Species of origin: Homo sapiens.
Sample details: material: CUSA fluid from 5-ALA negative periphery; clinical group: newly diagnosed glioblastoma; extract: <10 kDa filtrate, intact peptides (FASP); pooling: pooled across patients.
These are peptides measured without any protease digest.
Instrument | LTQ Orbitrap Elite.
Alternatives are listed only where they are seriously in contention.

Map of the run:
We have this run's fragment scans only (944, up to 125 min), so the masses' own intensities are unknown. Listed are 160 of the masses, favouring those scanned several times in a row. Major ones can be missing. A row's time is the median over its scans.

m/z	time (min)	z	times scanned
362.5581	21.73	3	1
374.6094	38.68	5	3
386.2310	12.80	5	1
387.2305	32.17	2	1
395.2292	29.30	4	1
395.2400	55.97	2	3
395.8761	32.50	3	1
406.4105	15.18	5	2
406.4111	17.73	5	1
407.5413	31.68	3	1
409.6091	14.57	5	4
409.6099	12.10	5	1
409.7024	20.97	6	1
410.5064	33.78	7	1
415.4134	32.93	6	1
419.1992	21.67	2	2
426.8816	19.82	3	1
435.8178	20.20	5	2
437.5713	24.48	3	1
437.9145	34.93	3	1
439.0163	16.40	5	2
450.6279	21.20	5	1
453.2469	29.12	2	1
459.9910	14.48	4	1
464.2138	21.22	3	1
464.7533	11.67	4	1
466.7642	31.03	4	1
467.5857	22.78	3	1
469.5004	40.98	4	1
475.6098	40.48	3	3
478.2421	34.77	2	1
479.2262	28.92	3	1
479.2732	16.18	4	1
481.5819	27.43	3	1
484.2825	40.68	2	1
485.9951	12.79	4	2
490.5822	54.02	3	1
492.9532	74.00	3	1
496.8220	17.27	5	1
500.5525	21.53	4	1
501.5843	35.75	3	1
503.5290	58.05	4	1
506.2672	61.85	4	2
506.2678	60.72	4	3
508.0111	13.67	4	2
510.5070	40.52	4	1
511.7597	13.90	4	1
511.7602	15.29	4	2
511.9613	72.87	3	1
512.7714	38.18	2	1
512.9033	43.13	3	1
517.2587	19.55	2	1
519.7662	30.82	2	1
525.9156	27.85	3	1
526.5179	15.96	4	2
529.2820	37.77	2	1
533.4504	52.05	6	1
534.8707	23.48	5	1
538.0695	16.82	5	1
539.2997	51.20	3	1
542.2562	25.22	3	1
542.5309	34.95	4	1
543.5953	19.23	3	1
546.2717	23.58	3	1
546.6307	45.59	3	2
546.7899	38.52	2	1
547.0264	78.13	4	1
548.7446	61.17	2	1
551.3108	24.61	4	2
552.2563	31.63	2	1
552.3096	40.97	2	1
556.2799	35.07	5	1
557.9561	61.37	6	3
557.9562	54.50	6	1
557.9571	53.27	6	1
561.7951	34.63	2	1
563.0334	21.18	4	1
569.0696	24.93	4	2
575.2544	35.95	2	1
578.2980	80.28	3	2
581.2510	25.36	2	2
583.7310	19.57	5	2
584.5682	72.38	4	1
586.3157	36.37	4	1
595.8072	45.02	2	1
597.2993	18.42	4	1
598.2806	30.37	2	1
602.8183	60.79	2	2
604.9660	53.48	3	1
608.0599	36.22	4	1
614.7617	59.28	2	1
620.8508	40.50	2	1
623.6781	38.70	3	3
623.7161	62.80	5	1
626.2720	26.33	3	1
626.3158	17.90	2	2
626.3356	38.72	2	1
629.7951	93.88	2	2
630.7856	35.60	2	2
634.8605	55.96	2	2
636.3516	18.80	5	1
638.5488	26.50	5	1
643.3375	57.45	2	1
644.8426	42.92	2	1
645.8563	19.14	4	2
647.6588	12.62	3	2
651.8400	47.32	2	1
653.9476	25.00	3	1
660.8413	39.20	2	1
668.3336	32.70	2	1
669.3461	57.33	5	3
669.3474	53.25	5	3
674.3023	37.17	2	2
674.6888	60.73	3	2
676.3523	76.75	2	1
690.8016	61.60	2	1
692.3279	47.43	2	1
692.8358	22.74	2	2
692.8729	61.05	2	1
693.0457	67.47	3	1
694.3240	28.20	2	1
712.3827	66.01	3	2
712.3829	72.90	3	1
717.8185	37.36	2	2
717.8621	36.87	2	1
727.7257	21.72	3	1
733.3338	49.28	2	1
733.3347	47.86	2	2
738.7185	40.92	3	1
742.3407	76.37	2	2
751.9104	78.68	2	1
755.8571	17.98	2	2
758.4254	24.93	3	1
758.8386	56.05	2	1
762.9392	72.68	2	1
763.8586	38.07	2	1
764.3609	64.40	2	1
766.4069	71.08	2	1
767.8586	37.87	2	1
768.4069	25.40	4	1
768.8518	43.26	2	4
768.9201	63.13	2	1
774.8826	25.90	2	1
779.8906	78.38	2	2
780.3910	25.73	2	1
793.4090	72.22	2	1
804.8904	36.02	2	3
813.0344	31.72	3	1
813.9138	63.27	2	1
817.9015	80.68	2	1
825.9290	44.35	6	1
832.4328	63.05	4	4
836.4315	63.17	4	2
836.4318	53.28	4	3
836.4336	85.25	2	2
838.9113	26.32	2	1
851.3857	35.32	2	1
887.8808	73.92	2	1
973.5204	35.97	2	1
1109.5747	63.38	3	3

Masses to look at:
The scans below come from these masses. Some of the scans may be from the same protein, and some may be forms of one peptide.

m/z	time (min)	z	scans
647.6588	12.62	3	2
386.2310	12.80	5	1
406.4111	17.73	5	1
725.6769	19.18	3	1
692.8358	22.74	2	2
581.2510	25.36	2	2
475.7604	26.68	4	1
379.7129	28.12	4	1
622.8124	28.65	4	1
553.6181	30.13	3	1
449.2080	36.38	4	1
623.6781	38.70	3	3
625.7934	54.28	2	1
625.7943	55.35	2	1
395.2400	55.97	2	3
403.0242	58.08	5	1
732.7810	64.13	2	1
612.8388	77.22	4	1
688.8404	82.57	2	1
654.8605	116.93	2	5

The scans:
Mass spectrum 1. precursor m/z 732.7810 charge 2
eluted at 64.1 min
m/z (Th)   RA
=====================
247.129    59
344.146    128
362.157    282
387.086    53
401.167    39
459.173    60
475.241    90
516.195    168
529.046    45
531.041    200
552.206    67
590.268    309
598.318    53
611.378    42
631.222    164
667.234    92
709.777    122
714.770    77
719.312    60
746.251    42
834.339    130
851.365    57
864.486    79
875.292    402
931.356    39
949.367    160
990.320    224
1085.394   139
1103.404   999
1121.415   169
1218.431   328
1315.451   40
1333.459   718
Fragment matches: 247.129: y2, 344.146: b3, 362.157: y3, 401.167: b4, 459.173: internal-DIDD, 475.241: y4, 516.195: b5, 590.268: y5, 631.222: b6, 719.312: y6, 746.251: b7, 834.339: y7, 875.292: b8, 931.356: y8-H2O, 949.367: y8, 990.320: b9, 1085.394: b10-H2O, 1103.404: b10, 1121.415: y10, 1218.431: b11, 1315.451: b12-H2O, 1333.459: b12
Sequence: DDIGDDDEDIDDI
How sure: 0.99
Not ruled out: n/a
From: Eukaryotic translation initiation factor 1A, Y-chromosomal (EIF1AY, O14602) (or a close relative)

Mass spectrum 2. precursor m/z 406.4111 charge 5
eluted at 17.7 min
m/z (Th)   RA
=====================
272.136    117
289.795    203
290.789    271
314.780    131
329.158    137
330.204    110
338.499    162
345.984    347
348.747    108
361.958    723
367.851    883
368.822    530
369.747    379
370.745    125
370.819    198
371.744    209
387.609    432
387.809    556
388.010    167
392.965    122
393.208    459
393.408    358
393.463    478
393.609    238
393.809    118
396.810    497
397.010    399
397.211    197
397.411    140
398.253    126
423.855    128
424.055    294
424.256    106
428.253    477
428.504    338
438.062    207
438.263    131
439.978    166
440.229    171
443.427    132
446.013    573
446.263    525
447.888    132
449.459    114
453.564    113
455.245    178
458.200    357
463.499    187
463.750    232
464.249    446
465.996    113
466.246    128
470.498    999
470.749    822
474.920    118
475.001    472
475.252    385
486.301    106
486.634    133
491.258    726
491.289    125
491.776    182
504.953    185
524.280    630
Fragment matches: 272.136: b2, 329.158: b3, 367.851: y9^3+, 453.564: y11^3+, 455.245: b8-H2O^2+, 458.200: b4, 464.249: b8^2+, 491.258: y12^3+, 524.280: y13^3+
Sequence: RDGEVIKESKQEHKDVM
How sure: 0.85
Not ruled out: anything else (0.15)
From: Glial fibrillary acidic protein (GFAP, P14136)

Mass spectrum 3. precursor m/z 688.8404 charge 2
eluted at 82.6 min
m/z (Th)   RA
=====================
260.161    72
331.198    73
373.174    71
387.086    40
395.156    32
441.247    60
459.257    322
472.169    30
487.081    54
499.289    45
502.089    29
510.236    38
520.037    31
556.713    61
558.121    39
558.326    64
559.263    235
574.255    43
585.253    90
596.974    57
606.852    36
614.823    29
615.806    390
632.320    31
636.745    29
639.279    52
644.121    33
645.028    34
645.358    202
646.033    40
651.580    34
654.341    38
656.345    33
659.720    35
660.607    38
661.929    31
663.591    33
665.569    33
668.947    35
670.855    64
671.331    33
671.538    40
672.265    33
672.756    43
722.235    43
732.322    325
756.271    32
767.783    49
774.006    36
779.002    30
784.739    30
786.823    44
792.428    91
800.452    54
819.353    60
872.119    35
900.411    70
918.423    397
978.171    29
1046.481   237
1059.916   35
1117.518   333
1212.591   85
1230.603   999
Fragment matches: 260.161: y2, 331.198: y3, 373.174: internal-GSDL, 441.247: y4-H2O, 459.257: y4, 472.169: b5, 558.326: y5, 585.253: b6, 645.358: y6, 732.322: b7, 792.428: y7, 819.353: b8, 900.411: b9-H2O, 918.423: b9, 1046.481: b10, 1117.518: b11, 1212.591: b12-H2O, 1230.603: b12
Sequence: DPGSDLFSVQALQ
How sure: 0.98
Not ruled out: n/a
From: Spectrin alpha chain, erythrocytic 1 (SPTA1, P02549)

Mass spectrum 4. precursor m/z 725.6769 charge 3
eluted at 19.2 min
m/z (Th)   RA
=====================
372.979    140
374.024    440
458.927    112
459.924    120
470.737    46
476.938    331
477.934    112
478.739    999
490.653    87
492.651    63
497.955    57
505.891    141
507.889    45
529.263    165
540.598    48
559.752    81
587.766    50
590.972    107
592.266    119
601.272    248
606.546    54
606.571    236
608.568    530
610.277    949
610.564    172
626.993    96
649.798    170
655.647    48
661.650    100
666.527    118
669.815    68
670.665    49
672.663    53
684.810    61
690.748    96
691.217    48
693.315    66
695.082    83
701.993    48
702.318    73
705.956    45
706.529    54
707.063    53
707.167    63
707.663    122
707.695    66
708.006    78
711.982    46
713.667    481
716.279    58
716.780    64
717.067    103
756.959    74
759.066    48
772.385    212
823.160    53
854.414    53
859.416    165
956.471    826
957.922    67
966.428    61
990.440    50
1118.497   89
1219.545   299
Fragment matches: 478.739: y9^2+, 529.263: y10^2+, 559.752: b12^2+, 601.272: b13-H2O^2+, 610.277: b13^2+, 649.798: b14-H2O^2+, 693.315: b15-H2O^2+, 702.318: b15^2+, 772.385: y7, 854.414: y17-H2O^2+, 859.416: y8, 956.471: y9, 957.922: b20-NH3^2+, 966.428: b20^2+, 990.440: b10, 1118.497: b12, 1219.545: b13
Sequence: SSTSSPKAEDGATPSPSNETPK
How sure: 0.90
Not ruled out: n/a
From: Myristoylated alanine-rich C-kinase substrate (MARCKS, P29966)

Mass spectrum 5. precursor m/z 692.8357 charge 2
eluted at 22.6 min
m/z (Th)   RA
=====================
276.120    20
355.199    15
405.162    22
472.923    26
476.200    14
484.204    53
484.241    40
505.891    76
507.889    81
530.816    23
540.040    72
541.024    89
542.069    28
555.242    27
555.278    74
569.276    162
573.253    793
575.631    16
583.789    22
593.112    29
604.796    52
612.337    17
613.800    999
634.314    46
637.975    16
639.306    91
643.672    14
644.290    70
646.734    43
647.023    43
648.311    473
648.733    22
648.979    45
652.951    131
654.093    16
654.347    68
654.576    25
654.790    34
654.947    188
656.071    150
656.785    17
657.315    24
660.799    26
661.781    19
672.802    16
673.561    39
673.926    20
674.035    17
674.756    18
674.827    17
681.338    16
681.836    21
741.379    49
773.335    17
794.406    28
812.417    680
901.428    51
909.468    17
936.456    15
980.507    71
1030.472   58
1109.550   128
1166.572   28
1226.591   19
Fragment matches: 276.120: y3, 355.199: b4, 405.162: y4, 476.200: y5, 484.204: internal-PAEGE, 484.241: b5, 555.242: y6-H2O, 555.278: b11^2+, 573.253: y6, 583.789: b12^2+, 604.796: y12-H2O^2+, 612.337: b6, 613.800: y12^2+, 639.306: b13-H2O^2+, 644.290: y7, 648.311: b13^2+, 654.347: internal-PVEKEA, 657.315: y13^2+, 741.379: b7, 773.335: y8, 794.406: b8-H2O, 812.417: b8, 901.428: y9, 909.468: b9, 980.507: b10, 1030.472: y10, 1109.550: b11, 1166.572: b12, 1226.591: y12
Sequence: ASPVEKEAPAEGEA
How sure: 0.99
Not ruled out: n/a
From: Myristoylated alanine-rich C-kinase substrate (MARCKS, P29966)

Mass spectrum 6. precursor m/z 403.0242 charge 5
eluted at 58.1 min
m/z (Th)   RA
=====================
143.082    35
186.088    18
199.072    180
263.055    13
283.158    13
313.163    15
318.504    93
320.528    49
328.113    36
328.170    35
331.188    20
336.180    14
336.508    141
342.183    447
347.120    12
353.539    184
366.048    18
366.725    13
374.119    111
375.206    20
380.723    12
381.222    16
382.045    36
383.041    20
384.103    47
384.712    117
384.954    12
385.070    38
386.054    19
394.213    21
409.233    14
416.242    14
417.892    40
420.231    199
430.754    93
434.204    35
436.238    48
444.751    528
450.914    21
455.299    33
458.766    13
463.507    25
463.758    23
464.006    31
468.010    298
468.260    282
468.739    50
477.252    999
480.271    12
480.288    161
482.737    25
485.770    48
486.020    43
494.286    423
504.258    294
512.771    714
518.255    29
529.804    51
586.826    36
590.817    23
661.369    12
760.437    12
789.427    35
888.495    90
Fragment matches: 143.082: b2, 186.088: internal-AN, 318.504: y8^3+, 328.170: y5^2+, 331.188: b6^2+, 342.183: y9^3+, 375.206: y10^3+, 380.723: b7^2+, 384.712: y6^2+, 394.213: y11^3+, 416.242: b8^2+, 417.892: y12^3+, 420.231: y7^2+, 434.204: b4, 436.238: b9-NH3^2+, 444.751: b9^2+, 450.914: y13^3+, 455.299: internal-QKVV, 468.739: y8-NH3^2+, 477.252: y8^2+, 485.770: b10-NH3^2+, 494.286: b10^2+, 504.258: y9-NH3^2+, 512.771: y9^2+, 529.804: b11^2+, 586.826: b12^2+, 590.817: y11^2+, 661.369: b6, 760.437: b7, 888.495: b9
Sequence: AAYQKVVAGVANALAHKYH
How sure: 0.99
Not ruled out: n/a
From: Hemoglobin subunit beta (HBB, P68871) (or a close relative)

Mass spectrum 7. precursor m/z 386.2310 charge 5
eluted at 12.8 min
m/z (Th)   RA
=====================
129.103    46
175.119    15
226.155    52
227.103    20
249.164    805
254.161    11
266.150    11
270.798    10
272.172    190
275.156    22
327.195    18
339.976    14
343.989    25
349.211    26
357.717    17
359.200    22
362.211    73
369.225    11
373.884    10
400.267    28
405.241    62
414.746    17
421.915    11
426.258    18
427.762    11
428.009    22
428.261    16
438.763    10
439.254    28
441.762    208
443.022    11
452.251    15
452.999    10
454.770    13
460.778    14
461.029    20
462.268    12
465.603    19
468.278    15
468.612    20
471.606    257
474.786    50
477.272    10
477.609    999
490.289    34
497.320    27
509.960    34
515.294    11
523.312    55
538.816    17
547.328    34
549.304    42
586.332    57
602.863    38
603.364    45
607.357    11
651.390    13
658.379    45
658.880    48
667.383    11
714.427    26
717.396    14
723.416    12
Fragment matches: 175.119: y1, 226.155: internal-KP, 227.103: internal-PE, 249.164: y4^2+, 254.161: y2-H2O, 266.150: internal-PAP, 272.172: y2, 327.195: b10^3+, 349.211: y9^3+, 357.717: b7^2+, 362.211: y6^2+, 400.267: y3, 405.241: y11^3+, 426.258: y7^2+, 428.261: b4, 441.762: b9^2+, 452.251: internal-PKPE, 474.786: y8^2+, 477.609: b14^3+, 490.289: b10^2+, 497.320: y4, 509.960: b15^3+, 515.294: b5, 523.312: y9^2+, 538.816: b11^2+, 549.304: internal-PPKPE, 586.332: b6, 602.863: b12^2+, 603.364: b12^2+ isotope, 607.357: y11^2+, 651.390: b13^2+, 714.427: b7, 723.416: y6
Sequence: SARLSAKPAPPKPEPKPR
How sure: 0.98
Not ruled out: n/a
From: High mobility group nucleosome-binding domain-containing protein 3 (HMGN3, Q15651)

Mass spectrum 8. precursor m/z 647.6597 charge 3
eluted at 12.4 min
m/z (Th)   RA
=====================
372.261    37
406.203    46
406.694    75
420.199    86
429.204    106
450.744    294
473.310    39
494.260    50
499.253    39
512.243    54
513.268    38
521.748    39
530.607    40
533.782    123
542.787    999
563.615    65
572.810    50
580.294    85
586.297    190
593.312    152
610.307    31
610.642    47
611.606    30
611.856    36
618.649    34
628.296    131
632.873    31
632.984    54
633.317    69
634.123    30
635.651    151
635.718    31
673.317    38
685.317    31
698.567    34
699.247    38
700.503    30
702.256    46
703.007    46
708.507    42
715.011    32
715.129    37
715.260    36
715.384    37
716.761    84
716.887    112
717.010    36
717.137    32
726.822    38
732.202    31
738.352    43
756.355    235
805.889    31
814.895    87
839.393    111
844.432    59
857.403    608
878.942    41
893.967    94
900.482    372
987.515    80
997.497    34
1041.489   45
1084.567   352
Fragment matches: 372.261: y3, 420.199: b9-H2O^2+, 429.204: b9^2+, 450.744: y8^2+, 473.310: y4, 494.260: y9^2+, 512.243: b11-H2O^2+, 513.268: b5, 533.782: y10-H2O^2+, 542.787: y10^2+, 586.297: y17^3+, 593.312: y11^2+, 618.649: y18^3+, 628.296: b6, 685.317: b7, 756.355: b8, 805.889: y16-H2O^2+, 814.895: y16^2+, 839.393: b9-H2O, 857.403: b9, 878.942: y17^2+, 900.482: y8, 987.515: y9, 1041.489: b11, 1084.567: y10
Sequence: SPKAEDGATPSPSNETPKK
How sure: 0.99
Not ruled out: n/a
From: Myristoylated alanine-rich C-kinase substrate (MARCKS, P29966)

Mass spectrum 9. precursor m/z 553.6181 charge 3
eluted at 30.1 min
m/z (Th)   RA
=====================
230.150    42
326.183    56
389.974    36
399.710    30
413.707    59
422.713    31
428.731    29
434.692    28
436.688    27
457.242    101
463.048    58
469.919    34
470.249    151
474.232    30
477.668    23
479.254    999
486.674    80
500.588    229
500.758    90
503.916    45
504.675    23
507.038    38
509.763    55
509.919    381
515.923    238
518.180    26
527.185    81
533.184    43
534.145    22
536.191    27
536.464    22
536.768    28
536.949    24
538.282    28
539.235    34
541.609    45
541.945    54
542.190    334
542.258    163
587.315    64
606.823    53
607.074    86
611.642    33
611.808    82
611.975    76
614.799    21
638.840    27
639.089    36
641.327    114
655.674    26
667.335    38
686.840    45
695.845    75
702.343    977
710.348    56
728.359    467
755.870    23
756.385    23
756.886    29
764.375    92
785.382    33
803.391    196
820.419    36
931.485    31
Fragment matches: 230.150: internal-TK, 326.183: y3, 428.731: y8^2+, 457.242: b8-H2O^2+, 470.249: y9-H2O^2+, 474.232: b4, 479.254: y9^2+, 500.758: b9-H2O^2+, 509.763: b9^2+, 536.768: y10^2+, 542.258: y5, 587.315: b5, 641.327: y6, 667.335: b12^2+, 686.840: b13-H2O^2+, 695.845: b13^2+, 702.343: b6, 710.348: y7-H2O, 728.359: y7, 764.375: b14^2+, 785.382: b7-H2O, 803.391: b7, 931.485: b8
Sequence: RETSLDTKSVSEGHL
How sure: 0.99
Not ruled out: n/a
From: Glial fibrillary acidic protein (GFAP, P14136)

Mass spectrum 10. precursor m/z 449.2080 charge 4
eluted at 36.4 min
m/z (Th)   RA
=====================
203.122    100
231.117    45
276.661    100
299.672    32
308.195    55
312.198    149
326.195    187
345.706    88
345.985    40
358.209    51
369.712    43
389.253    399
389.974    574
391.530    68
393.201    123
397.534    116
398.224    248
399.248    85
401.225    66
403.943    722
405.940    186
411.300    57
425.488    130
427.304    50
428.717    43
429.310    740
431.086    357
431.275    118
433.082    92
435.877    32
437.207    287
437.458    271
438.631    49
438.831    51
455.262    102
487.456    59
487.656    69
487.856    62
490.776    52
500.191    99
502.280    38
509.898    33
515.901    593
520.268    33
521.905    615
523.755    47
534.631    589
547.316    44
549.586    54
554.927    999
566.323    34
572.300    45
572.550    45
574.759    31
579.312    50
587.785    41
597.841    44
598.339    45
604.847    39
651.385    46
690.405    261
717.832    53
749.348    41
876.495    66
Fragment matches: 203.122: a2, 231.117: b2, 397.534: y9^3+, 398.224: y6^2+, 435.877: y10^3+, 500.191: b8^2+, 521.905: y12^3+, 554.927: y13^3+, 717.832: y11^2+
Sequence: MVEEDEHEPKFEKF
How sure: 0.90
Not ruled out: n/a
From: Spectrin alpha chain, erythrocytic 1 (SPTA1, P02549)

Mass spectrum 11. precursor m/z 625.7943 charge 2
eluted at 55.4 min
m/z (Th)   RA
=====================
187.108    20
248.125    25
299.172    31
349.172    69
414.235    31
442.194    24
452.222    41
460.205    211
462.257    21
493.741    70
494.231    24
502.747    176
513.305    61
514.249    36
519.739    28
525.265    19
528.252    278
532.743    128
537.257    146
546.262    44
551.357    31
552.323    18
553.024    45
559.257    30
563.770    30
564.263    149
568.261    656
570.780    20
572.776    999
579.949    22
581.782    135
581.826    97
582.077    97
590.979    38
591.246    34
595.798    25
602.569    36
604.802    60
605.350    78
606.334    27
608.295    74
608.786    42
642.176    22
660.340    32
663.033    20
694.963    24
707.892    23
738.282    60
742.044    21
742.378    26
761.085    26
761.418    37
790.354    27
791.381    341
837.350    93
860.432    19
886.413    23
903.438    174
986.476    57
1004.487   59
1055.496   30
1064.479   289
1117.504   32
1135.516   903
Fragment matches: 187.108: b2, 299.172: internal-GGLA, 414.235: y5, 442.194: b5-H2O, 460.205: b5, 513.305: y6, 591.246: b6, 660.340: y7, 738.282: b7, 791.381: y8, 837.350: b8, 1064.479: b11, 1117.504: b12-H2O, 1135.516: b12
Sequence: VSSGEMM[+15.9949]VGGLAP
How sure: 0.99
Not ruled out: n/a
From: Glial fibrillary acidic protein (GFAP, P14136)

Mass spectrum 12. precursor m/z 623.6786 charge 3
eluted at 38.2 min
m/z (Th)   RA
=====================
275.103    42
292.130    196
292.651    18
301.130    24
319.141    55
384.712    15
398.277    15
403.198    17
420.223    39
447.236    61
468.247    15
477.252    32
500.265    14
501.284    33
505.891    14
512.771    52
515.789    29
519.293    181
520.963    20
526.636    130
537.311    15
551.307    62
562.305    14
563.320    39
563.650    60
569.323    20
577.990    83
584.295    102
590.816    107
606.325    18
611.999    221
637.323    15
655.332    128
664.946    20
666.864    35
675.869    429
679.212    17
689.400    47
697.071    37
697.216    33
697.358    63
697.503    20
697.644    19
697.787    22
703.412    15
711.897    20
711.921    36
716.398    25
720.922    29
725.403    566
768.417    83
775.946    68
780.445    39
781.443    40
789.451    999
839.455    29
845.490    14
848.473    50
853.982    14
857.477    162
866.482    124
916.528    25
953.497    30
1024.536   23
Compared with scan 6, the neutral mass is about 142.07 Da lighter. Shared peaks include that scan's y6^2+, y8^2+, y9^2+ and y11^2+. Shifted by that mass, divided by the ion's charge: that scan's b4 to 292.130 (b2 here), b6 to 519.293 (b4 here), b12^2+ to 515.789 (b10^2+ here).
Fragment matches: 275.103: b2-NH3, 292.130: b2, 292.651: y4^2+, 301.130: y2-H2O, 319.141: y2, 384.712: y6^2+, 398.277: internal-KVVA, 403.198: b3-NH3, 420.223: b3, 447.236: y3, 477.252: y8^2+, 500.265: internal-AHKY, 501.284: b4-H2O, 512.771: y9^2+, 515.789: b10^2+, 519.293: b4, 526.636: y15^3+, 551.307: b11^2+, 562.305: y10^2+, 569.323: y16^3+, 584.295: y4, 590.816: y11^2+, 655.332: y5, 675.869: y13^2+, 689.400: b6, 711.897: b14^2+, 725.403: y14^2+, 768.417: y6, 775.946: b15^2+, 789.451: y15^2+, 839.455: y7, 845.490: b8, 848.473: b16-H2O^2+, 857.477: b16^2+, 916.528: b9, 953.497: y8, 1024.536: y9
Sequence: YQKVVAGVANALAHKYH
How sure: 0.99
Not ruled out: n/a
From: Hemoglobin subunit beta (HBB, P68871) (or a close relative)

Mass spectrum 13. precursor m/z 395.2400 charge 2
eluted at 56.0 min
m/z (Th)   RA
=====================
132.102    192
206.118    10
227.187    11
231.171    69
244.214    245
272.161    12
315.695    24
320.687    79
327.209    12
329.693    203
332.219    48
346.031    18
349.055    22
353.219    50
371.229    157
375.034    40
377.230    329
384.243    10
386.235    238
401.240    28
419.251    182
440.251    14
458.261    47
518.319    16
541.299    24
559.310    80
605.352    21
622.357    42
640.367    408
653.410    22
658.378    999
Fragment matches: 132.102: y1, 231.171: y2, 272.161: b3, 332.219: y3, 353.219: b4-H2O, 371.229: b4, 386.235: precursor-H2O^2+, 401.240: y4-H2O, 419.251: y4, 440.251: b5-H2O, 458.261: b5, 518.319: y5, 541.299: b6-H2O, 559.310: b6, 605.352: y6, 640.367: b7-H2O, 658.378: b7
Sequence: LASVSTVL
How sure: 0.98
Not ruled out: n/a
From: Hemoglobin subunit alpha (HBA1, P69905) (or a close relative)

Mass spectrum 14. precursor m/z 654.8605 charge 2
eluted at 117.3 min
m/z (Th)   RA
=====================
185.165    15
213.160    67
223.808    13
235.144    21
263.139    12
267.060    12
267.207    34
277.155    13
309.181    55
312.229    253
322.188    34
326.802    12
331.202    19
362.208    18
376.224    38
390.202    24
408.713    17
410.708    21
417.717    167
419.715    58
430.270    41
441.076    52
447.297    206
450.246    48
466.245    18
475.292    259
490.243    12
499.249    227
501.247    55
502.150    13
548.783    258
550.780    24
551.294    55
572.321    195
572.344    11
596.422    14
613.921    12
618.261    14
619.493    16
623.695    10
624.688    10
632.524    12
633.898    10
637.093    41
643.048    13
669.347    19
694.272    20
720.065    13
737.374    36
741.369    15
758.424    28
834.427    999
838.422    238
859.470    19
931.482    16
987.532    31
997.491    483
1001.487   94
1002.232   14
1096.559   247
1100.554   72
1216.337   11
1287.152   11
Fragment matches: no assignments
Sequence: not identified

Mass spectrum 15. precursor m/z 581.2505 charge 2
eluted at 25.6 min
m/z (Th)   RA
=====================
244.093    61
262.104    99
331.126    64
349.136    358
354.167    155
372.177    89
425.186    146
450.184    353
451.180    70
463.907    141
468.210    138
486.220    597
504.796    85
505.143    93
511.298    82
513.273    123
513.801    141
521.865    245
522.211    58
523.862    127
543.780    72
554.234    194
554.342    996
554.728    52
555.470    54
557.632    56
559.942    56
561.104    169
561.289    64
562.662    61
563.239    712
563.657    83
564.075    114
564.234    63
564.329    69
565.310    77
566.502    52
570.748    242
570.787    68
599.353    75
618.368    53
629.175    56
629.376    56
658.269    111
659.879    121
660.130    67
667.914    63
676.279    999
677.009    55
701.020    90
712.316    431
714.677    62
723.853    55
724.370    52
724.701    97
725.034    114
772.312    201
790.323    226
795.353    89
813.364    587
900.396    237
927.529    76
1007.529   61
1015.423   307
Fragment matches: 244.093: y2-H2O, 262.104: y2, 331.126: y3-H2O, 349.136: y3, 354.167: b3-H2O, 372.177: b3, 450.184: y4, 468.210: b4-H2O, 486.220: b4, 658.269: y6-H2O, 676.279: y6, 712.316: b6, 772.312: y7-H2O, 790.323: y7, 795.353: b7-H2O, 813.364: b7, 900.396: b8, 1015.423: b9
Sequence: EIENPETSDQ
How sure: 0.99
Not ruled out: n/a
From: Glycophorin-A (GYPA, P02724)

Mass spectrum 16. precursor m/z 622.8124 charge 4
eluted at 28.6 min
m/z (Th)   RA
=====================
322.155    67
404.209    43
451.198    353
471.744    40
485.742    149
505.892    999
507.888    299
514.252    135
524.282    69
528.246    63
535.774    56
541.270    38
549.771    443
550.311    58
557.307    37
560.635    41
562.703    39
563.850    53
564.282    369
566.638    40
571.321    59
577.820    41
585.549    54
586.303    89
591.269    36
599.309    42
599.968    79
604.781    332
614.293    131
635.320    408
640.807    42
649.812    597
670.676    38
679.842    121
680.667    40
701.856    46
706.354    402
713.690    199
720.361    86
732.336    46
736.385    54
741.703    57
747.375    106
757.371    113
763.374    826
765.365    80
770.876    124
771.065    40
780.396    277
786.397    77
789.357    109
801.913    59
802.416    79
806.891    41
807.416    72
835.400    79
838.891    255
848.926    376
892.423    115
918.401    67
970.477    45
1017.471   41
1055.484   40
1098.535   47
Against scan 2, the neutral mass is about 460.20 Da heavier. Shared peaks include that scan's y13^3+. Moved by the same mass: scan 2's b2 to 732.336 (b6 here), b3 to 789.357 (b7 here), b4 to 918.401 (b8 here).
Fragment matches: 524.282: y13^3+, 586.303: y15^3+, 679.842: y11^2+, 720.361: y18^3+, 732.336: b6, 736.385: y12^2+, 747.375: b19^3+, 763.374: y19^3+, 780.396: b20^3+, 789.357: b7, 801.913: b14^2+, 802.416: b14^2+ isotope, 918.401: b8, 1017.471: b9
Sequence: TVEMRDGEVIKESKQEHKDVM
How sure: 0.99
Not ruled out: n/a
From: Glial fibrillary acidic protein (GFAP, P14136)

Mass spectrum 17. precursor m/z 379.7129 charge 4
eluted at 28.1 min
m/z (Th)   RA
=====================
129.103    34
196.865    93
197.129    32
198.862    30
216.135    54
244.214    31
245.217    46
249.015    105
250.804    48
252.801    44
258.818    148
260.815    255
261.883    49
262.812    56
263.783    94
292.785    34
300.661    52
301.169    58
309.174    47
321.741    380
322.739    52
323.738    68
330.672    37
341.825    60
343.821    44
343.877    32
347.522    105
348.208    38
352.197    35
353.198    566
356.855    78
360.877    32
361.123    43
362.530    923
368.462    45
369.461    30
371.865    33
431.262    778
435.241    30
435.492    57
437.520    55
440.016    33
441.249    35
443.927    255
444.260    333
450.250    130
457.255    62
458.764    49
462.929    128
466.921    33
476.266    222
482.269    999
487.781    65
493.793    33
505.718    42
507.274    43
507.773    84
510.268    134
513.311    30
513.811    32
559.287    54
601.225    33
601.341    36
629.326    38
Fragment matches: 216.135: y5^2+, 300.661: y6-NH3^2+, 309.174: y6^2+, 362.530: b10^3+, 431.262: y5, 441.249: b9-H2O^2+, 443.927: y13^3+, 444.260: y9^2+, 450.250: b9^2+, 457.255: b13^3+, 476.266: b14^3+, 482.269: y14^3+, 493.793: y10^2+, 601.341: y12^2+, 629.326: b6
Sequence: ADKTNVKAAWGKVGA
How sure: 0.99
Not ruled out: n/a
From: Hemoglobin subunit alpha (HBA1, P69905) (or a close relative)

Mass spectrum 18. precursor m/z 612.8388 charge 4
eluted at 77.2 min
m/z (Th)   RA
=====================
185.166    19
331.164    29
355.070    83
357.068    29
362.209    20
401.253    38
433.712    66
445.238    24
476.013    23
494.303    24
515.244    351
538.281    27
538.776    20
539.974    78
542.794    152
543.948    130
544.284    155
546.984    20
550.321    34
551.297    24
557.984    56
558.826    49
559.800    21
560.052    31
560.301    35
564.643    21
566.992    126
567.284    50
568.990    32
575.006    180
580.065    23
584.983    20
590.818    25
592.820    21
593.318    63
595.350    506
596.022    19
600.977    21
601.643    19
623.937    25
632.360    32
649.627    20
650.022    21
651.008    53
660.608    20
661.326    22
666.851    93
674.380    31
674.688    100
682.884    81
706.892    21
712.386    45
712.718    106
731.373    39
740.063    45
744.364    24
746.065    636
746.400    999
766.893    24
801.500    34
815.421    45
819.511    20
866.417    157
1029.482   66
Fragment matches: 185.166: a2, 401.253: b8-H2O^2+, 494.303: b10^2+, 542.794: y10^2+, 543.948: y15^3+, 544.284: y15^3+ isotope, 558.826: b11^2+, 559.800: y21^4+, 560.052: y21^4+ isotope, 560.301: y21^4+ 2nd isotope, 593.318: y11^2+, 632.360: b12^2+, 651.008: y18^3+, 666.851: y12^2+, 674.688: y19^3+, 682.884: b13^2+, 712.386: y20^3+, 712.718: y20^3+ isotope, 731.373: y13^2+, 746.065: y21^3+, 746.400: y21^3+ isotope, 766.893: y14^2+, 801.500: b8-H2O, 815.421: y15^2+, 819.511: b8
Sequence: LVTLAAHLPAEFTPAVHASLDKF
How sure: 0.90
Not ruled out: n/a
From: Hemoglobin subunit alpha (HBA1, P69905) (or a close relative)

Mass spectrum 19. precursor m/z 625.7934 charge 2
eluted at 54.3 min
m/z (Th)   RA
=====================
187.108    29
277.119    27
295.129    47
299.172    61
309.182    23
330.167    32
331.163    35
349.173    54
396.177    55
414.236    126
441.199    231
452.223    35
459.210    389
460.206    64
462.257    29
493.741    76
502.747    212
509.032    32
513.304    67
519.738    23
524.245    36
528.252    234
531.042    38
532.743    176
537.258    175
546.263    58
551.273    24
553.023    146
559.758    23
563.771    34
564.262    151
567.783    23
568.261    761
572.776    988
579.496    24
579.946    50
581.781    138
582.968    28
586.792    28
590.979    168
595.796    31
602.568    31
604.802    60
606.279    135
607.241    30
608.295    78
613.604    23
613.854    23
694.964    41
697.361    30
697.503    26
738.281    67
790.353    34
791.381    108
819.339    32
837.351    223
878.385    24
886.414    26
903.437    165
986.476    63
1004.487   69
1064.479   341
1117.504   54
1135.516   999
Same precursor as scan 11. A modification may sit on another residue here, which would move the fragments between the two sites. Recurring here: scan 11's b5, b7, b8, b11, b12, y5, y6 and y8.
Fragment matches: 187.108: b2, 299.172: internal-GGLA, 331.163: b4, 414.236: y5, 460.206: b5, 513.304: y6, 607.241: b6, 738.281: b7, 791.381: y8, 819.339: b8-H2O, 837.351: b8, 1064.479: b11, 1117.504: b12-H2O, 1135.516: b12
Sequence: VSSGEM[+15.9949]MVGGLAP
How sure: 0.90
Not ruled out: VSSGEMM[+15.9949]VGGLAP (0.10)
The fragments leave the site open.
From: Glial fibrillary acidic protein (GFAP, P14136)

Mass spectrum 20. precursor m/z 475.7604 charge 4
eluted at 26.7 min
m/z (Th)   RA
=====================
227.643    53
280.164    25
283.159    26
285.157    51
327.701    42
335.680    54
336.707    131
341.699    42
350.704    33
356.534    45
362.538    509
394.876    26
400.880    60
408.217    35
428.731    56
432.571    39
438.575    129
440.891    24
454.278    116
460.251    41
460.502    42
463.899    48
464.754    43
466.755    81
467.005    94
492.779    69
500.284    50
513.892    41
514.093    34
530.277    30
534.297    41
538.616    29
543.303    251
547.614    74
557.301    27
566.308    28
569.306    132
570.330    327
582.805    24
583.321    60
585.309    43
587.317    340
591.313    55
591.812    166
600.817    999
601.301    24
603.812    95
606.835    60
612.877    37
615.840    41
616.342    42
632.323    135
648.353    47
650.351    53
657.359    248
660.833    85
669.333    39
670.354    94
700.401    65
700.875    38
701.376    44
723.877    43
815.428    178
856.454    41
Fragment matches: 227.643: y4^2+, 283.159: y5-H2O^2+, 285.157: b5-H2O^2+, 335.680: y6^2+, 341.699: b6-H2O^2+, 350.704: b6^2+, 362.538: y10^3+, 400.880: y11^3+, 408.217: b7^2+, 428.731: y8^2+, 438.575: y12^3+, 454.278: y4, 492.779: y9^2+, 500.284: b4, 534.297: y10-H2O^2+, 543.303: y10^2+, 547.614: b15^3+, 557.301: b10-H2O^2+, 566.308: b10^2+, 569.306: b5-H2O, 583.321: y5, 585.309: b16^3+, 587.317: b5, 591.812: y11-H2O^2+, 600.817: y11^2+, 606.835: b11-H2O^2+, 615.840: b11^2+, 616.342: b11^2+ isotope, 648.353: y12-H2O^2+, 650.351: b12-H2O^2+, 657.359: y12^2+, 670.354: y6, 700.401: b6, 700.875: y13^2+, 701.376: y13^2+ isotope, 723.877: b13^2+, 815.428: b7, 856.454: y8
Sequence: IRETSLDTKSVSEGHLK
How sure: 0.99
Not ruled out: n/a
From: Glial fibrillary acidic protein (GFAP, P14136)

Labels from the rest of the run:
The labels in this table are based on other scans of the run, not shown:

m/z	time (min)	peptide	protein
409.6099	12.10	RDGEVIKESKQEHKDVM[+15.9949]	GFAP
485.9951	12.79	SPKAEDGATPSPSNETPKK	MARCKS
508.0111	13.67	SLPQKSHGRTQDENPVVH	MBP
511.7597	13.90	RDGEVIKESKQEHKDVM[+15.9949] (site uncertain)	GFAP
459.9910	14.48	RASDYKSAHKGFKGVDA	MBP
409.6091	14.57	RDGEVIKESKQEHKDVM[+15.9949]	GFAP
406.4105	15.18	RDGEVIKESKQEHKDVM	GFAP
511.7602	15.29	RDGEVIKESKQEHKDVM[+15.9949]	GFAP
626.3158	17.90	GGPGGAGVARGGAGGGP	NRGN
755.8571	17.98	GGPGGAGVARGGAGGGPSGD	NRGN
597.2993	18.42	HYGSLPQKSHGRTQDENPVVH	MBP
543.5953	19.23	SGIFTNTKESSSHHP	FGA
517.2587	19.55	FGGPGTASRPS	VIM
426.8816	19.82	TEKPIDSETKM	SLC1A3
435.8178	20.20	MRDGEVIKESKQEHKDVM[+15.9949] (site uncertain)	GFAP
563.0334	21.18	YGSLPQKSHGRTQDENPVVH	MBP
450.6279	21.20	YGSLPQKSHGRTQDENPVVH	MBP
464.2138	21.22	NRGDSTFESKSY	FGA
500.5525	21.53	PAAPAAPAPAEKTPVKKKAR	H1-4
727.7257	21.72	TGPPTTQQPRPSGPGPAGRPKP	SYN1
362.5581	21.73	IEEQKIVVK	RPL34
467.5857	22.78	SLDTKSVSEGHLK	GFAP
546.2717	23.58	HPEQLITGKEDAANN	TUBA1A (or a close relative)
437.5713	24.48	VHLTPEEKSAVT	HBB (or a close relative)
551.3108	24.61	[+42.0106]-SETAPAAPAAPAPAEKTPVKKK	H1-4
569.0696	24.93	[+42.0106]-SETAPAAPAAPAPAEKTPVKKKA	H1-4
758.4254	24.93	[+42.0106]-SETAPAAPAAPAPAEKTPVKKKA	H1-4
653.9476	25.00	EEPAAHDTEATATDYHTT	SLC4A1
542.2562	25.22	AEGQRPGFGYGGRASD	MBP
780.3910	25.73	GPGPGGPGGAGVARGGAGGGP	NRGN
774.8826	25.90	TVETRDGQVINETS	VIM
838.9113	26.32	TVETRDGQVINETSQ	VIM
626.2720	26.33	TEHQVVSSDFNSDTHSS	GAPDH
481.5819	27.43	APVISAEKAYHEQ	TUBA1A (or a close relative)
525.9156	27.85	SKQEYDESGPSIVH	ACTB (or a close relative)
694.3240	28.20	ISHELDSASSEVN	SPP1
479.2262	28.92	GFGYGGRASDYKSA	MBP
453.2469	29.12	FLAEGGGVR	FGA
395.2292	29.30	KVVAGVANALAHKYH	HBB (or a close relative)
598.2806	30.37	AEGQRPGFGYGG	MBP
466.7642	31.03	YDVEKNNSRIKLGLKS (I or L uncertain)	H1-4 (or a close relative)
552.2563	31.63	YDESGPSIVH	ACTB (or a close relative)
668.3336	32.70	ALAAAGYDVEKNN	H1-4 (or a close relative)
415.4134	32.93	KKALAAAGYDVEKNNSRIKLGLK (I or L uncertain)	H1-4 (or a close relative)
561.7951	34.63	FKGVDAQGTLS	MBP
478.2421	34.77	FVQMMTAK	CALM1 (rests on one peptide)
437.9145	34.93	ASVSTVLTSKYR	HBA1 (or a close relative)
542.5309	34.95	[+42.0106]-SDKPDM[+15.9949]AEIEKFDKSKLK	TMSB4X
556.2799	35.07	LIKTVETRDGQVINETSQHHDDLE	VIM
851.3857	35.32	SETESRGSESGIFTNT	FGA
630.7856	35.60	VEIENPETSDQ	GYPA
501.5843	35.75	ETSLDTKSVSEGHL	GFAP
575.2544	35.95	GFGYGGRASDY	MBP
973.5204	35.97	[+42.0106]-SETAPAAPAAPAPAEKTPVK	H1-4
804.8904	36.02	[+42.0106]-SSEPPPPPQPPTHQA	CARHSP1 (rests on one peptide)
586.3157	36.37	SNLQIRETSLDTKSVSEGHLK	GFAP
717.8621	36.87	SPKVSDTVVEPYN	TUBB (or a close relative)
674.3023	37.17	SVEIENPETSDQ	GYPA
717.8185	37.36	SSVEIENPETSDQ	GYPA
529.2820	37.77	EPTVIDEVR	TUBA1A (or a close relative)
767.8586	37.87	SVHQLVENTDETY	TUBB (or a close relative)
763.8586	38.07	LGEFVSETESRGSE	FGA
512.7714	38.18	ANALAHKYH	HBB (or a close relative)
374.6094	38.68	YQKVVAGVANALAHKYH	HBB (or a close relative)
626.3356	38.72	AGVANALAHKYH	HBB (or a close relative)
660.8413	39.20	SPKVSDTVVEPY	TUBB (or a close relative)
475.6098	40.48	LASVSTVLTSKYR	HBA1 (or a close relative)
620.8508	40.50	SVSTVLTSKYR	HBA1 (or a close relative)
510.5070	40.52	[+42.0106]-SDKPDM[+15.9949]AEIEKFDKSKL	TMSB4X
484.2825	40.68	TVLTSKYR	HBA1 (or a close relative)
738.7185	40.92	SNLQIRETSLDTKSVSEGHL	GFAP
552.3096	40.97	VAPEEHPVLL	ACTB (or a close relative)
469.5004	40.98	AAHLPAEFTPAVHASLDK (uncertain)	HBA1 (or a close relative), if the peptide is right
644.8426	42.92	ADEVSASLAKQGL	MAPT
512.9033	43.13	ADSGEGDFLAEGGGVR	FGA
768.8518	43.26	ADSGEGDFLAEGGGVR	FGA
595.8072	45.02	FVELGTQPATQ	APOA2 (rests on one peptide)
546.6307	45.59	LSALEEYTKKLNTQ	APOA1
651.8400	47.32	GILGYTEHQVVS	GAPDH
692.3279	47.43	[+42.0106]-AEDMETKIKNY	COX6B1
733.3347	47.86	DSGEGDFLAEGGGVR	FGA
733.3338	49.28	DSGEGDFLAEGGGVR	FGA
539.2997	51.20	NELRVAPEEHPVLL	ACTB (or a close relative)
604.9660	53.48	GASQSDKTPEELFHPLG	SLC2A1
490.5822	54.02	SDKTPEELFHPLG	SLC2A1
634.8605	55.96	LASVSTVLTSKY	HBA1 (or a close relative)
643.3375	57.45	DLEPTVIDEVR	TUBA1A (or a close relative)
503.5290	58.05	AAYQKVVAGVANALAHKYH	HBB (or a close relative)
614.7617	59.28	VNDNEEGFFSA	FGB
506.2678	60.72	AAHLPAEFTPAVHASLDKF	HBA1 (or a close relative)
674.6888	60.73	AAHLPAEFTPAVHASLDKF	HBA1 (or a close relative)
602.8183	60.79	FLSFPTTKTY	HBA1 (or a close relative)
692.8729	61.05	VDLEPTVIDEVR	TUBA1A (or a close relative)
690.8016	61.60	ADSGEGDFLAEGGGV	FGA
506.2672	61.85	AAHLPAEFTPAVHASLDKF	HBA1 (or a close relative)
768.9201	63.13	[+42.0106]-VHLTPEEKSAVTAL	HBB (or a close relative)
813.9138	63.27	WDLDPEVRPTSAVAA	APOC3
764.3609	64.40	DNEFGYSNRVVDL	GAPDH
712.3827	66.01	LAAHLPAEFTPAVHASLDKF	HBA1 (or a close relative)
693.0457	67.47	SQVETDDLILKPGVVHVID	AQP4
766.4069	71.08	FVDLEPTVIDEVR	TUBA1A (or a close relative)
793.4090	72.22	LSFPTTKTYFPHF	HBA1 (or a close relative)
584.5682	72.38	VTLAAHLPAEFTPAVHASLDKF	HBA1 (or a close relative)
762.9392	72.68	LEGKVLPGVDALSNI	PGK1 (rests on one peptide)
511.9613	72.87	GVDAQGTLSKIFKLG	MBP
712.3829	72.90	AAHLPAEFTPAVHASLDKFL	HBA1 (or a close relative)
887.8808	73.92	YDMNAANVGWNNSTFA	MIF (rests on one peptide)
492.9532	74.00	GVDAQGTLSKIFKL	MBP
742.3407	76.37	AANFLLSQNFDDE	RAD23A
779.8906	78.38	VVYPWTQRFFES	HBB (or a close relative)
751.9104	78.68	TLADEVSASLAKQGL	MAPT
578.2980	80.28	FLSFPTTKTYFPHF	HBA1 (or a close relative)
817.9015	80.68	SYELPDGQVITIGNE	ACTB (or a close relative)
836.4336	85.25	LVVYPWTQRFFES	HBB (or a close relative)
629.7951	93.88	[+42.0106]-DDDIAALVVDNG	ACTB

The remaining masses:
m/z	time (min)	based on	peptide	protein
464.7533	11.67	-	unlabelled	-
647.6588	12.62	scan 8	SPKAEDGATPSPSNETPKK	MARCKS
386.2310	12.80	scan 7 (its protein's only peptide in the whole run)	SARLSAKPAPPKPEPKPR	HMGN3 (rests on one peptide)
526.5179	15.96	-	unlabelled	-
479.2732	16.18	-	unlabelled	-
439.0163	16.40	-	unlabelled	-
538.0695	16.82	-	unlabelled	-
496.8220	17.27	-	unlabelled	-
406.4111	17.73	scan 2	RDGEVIKESKQEHKDVM	GFAP
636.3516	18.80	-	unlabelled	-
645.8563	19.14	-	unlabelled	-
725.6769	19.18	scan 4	SSTSSPKAEDGATPSPSNETPK	MARCKS
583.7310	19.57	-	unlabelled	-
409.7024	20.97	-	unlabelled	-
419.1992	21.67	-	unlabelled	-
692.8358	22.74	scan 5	ASPVEKEAPAEGEA	MARCKS
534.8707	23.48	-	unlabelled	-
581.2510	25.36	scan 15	EIENPETSDQ	GYPA
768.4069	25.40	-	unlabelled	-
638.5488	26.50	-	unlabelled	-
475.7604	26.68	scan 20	IRETSLDTKSVSEGHLK	GFAP
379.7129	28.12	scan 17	ADKTNVKAAWGKVGA	HBA1 (or a close relative)
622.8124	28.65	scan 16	TVEMRDGEVIKESKQEHKDVM	GFAP
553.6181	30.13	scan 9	RETSLDTKSVSEGHL	GFAP
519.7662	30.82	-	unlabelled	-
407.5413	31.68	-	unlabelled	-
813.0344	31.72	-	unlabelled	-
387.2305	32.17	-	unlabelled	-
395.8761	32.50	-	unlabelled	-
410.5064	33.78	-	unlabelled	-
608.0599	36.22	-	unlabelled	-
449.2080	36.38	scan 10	MVEEDEHEPKFEKF	SPTA1
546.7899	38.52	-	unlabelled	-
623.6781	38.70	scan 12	YQKVVAGVANALAHKYH	HBB (or a close relative)
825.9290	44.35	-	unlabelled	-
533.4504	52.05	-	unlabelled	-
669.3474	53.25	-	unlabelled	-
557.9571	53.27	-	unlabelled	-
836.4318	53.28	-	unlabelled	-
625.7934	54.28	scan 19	VSSGEM[+15.9949]MVGGLAP (site uncertain)	GFAP
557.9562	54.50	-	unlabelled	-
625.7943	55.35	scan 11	VSSGEMM[+15.9949]VGGLAP	GFAP
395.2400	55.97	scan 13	LASVSTVL	HBA1 (or a close relative)
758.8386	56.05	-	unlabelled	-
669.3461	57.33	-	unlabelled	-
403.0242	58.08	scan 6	AAYQKVVAGVANALAHKYH	HBB (or a close relative)
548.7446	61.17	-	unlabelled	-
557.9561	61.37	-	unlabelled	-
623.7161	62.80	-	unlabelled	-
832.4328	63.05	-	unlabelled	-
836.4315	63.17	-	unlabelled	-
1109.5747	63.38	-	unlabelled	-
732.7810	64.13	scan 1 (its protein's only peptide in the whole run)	DDIGDDDEDIDDI	EIF1AY (or a close relative) (rests on one peptide)
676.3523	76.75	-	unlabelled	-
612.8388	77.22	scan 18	LVTLAAHLPAEFTPAVHASLDKF	HBA1 (or a close relative)
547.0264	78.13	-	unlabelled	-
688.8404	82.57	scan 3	DPGSDLFSVQALQ	SPTA1
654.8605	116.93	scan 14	unlabelled	-

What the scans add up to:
- Scans 2, 9, 11, 16, 19 and 20: 5 peptides of Glial fibrillary acidic protein (GFAP, P14136). These scans cover residues 15-27, 389-405 and 412-432 of its 432 residues.
- Scans 3 and 10: 2 peptides of Spectrin alpha chain, erythrocytic 1 (SPTA1, P02549). These scans cover residues 1210-1222 and 2309-2322 of its 2419 residues.
- Scans 4, 5 and 8: 3 peptides of Myristoylated alanine-rich C-kinase substrate (MARCKS, P29966). These scans cover residues 100-113 and 131-153 of its 332 residues.
- Scans 6 and 12: 2 peptides of Hemoglobin subunit beta (HBB, P68871). These scans cover residues 129-147 of its 147 residues. Each could also come from a close relative.
- Scans 13, 17 and 18: 3 peptides of Hemoglobin subunit alpha (HBA1, P69905). These scans cover residues 6-20 and 107-137 of its 142 residues.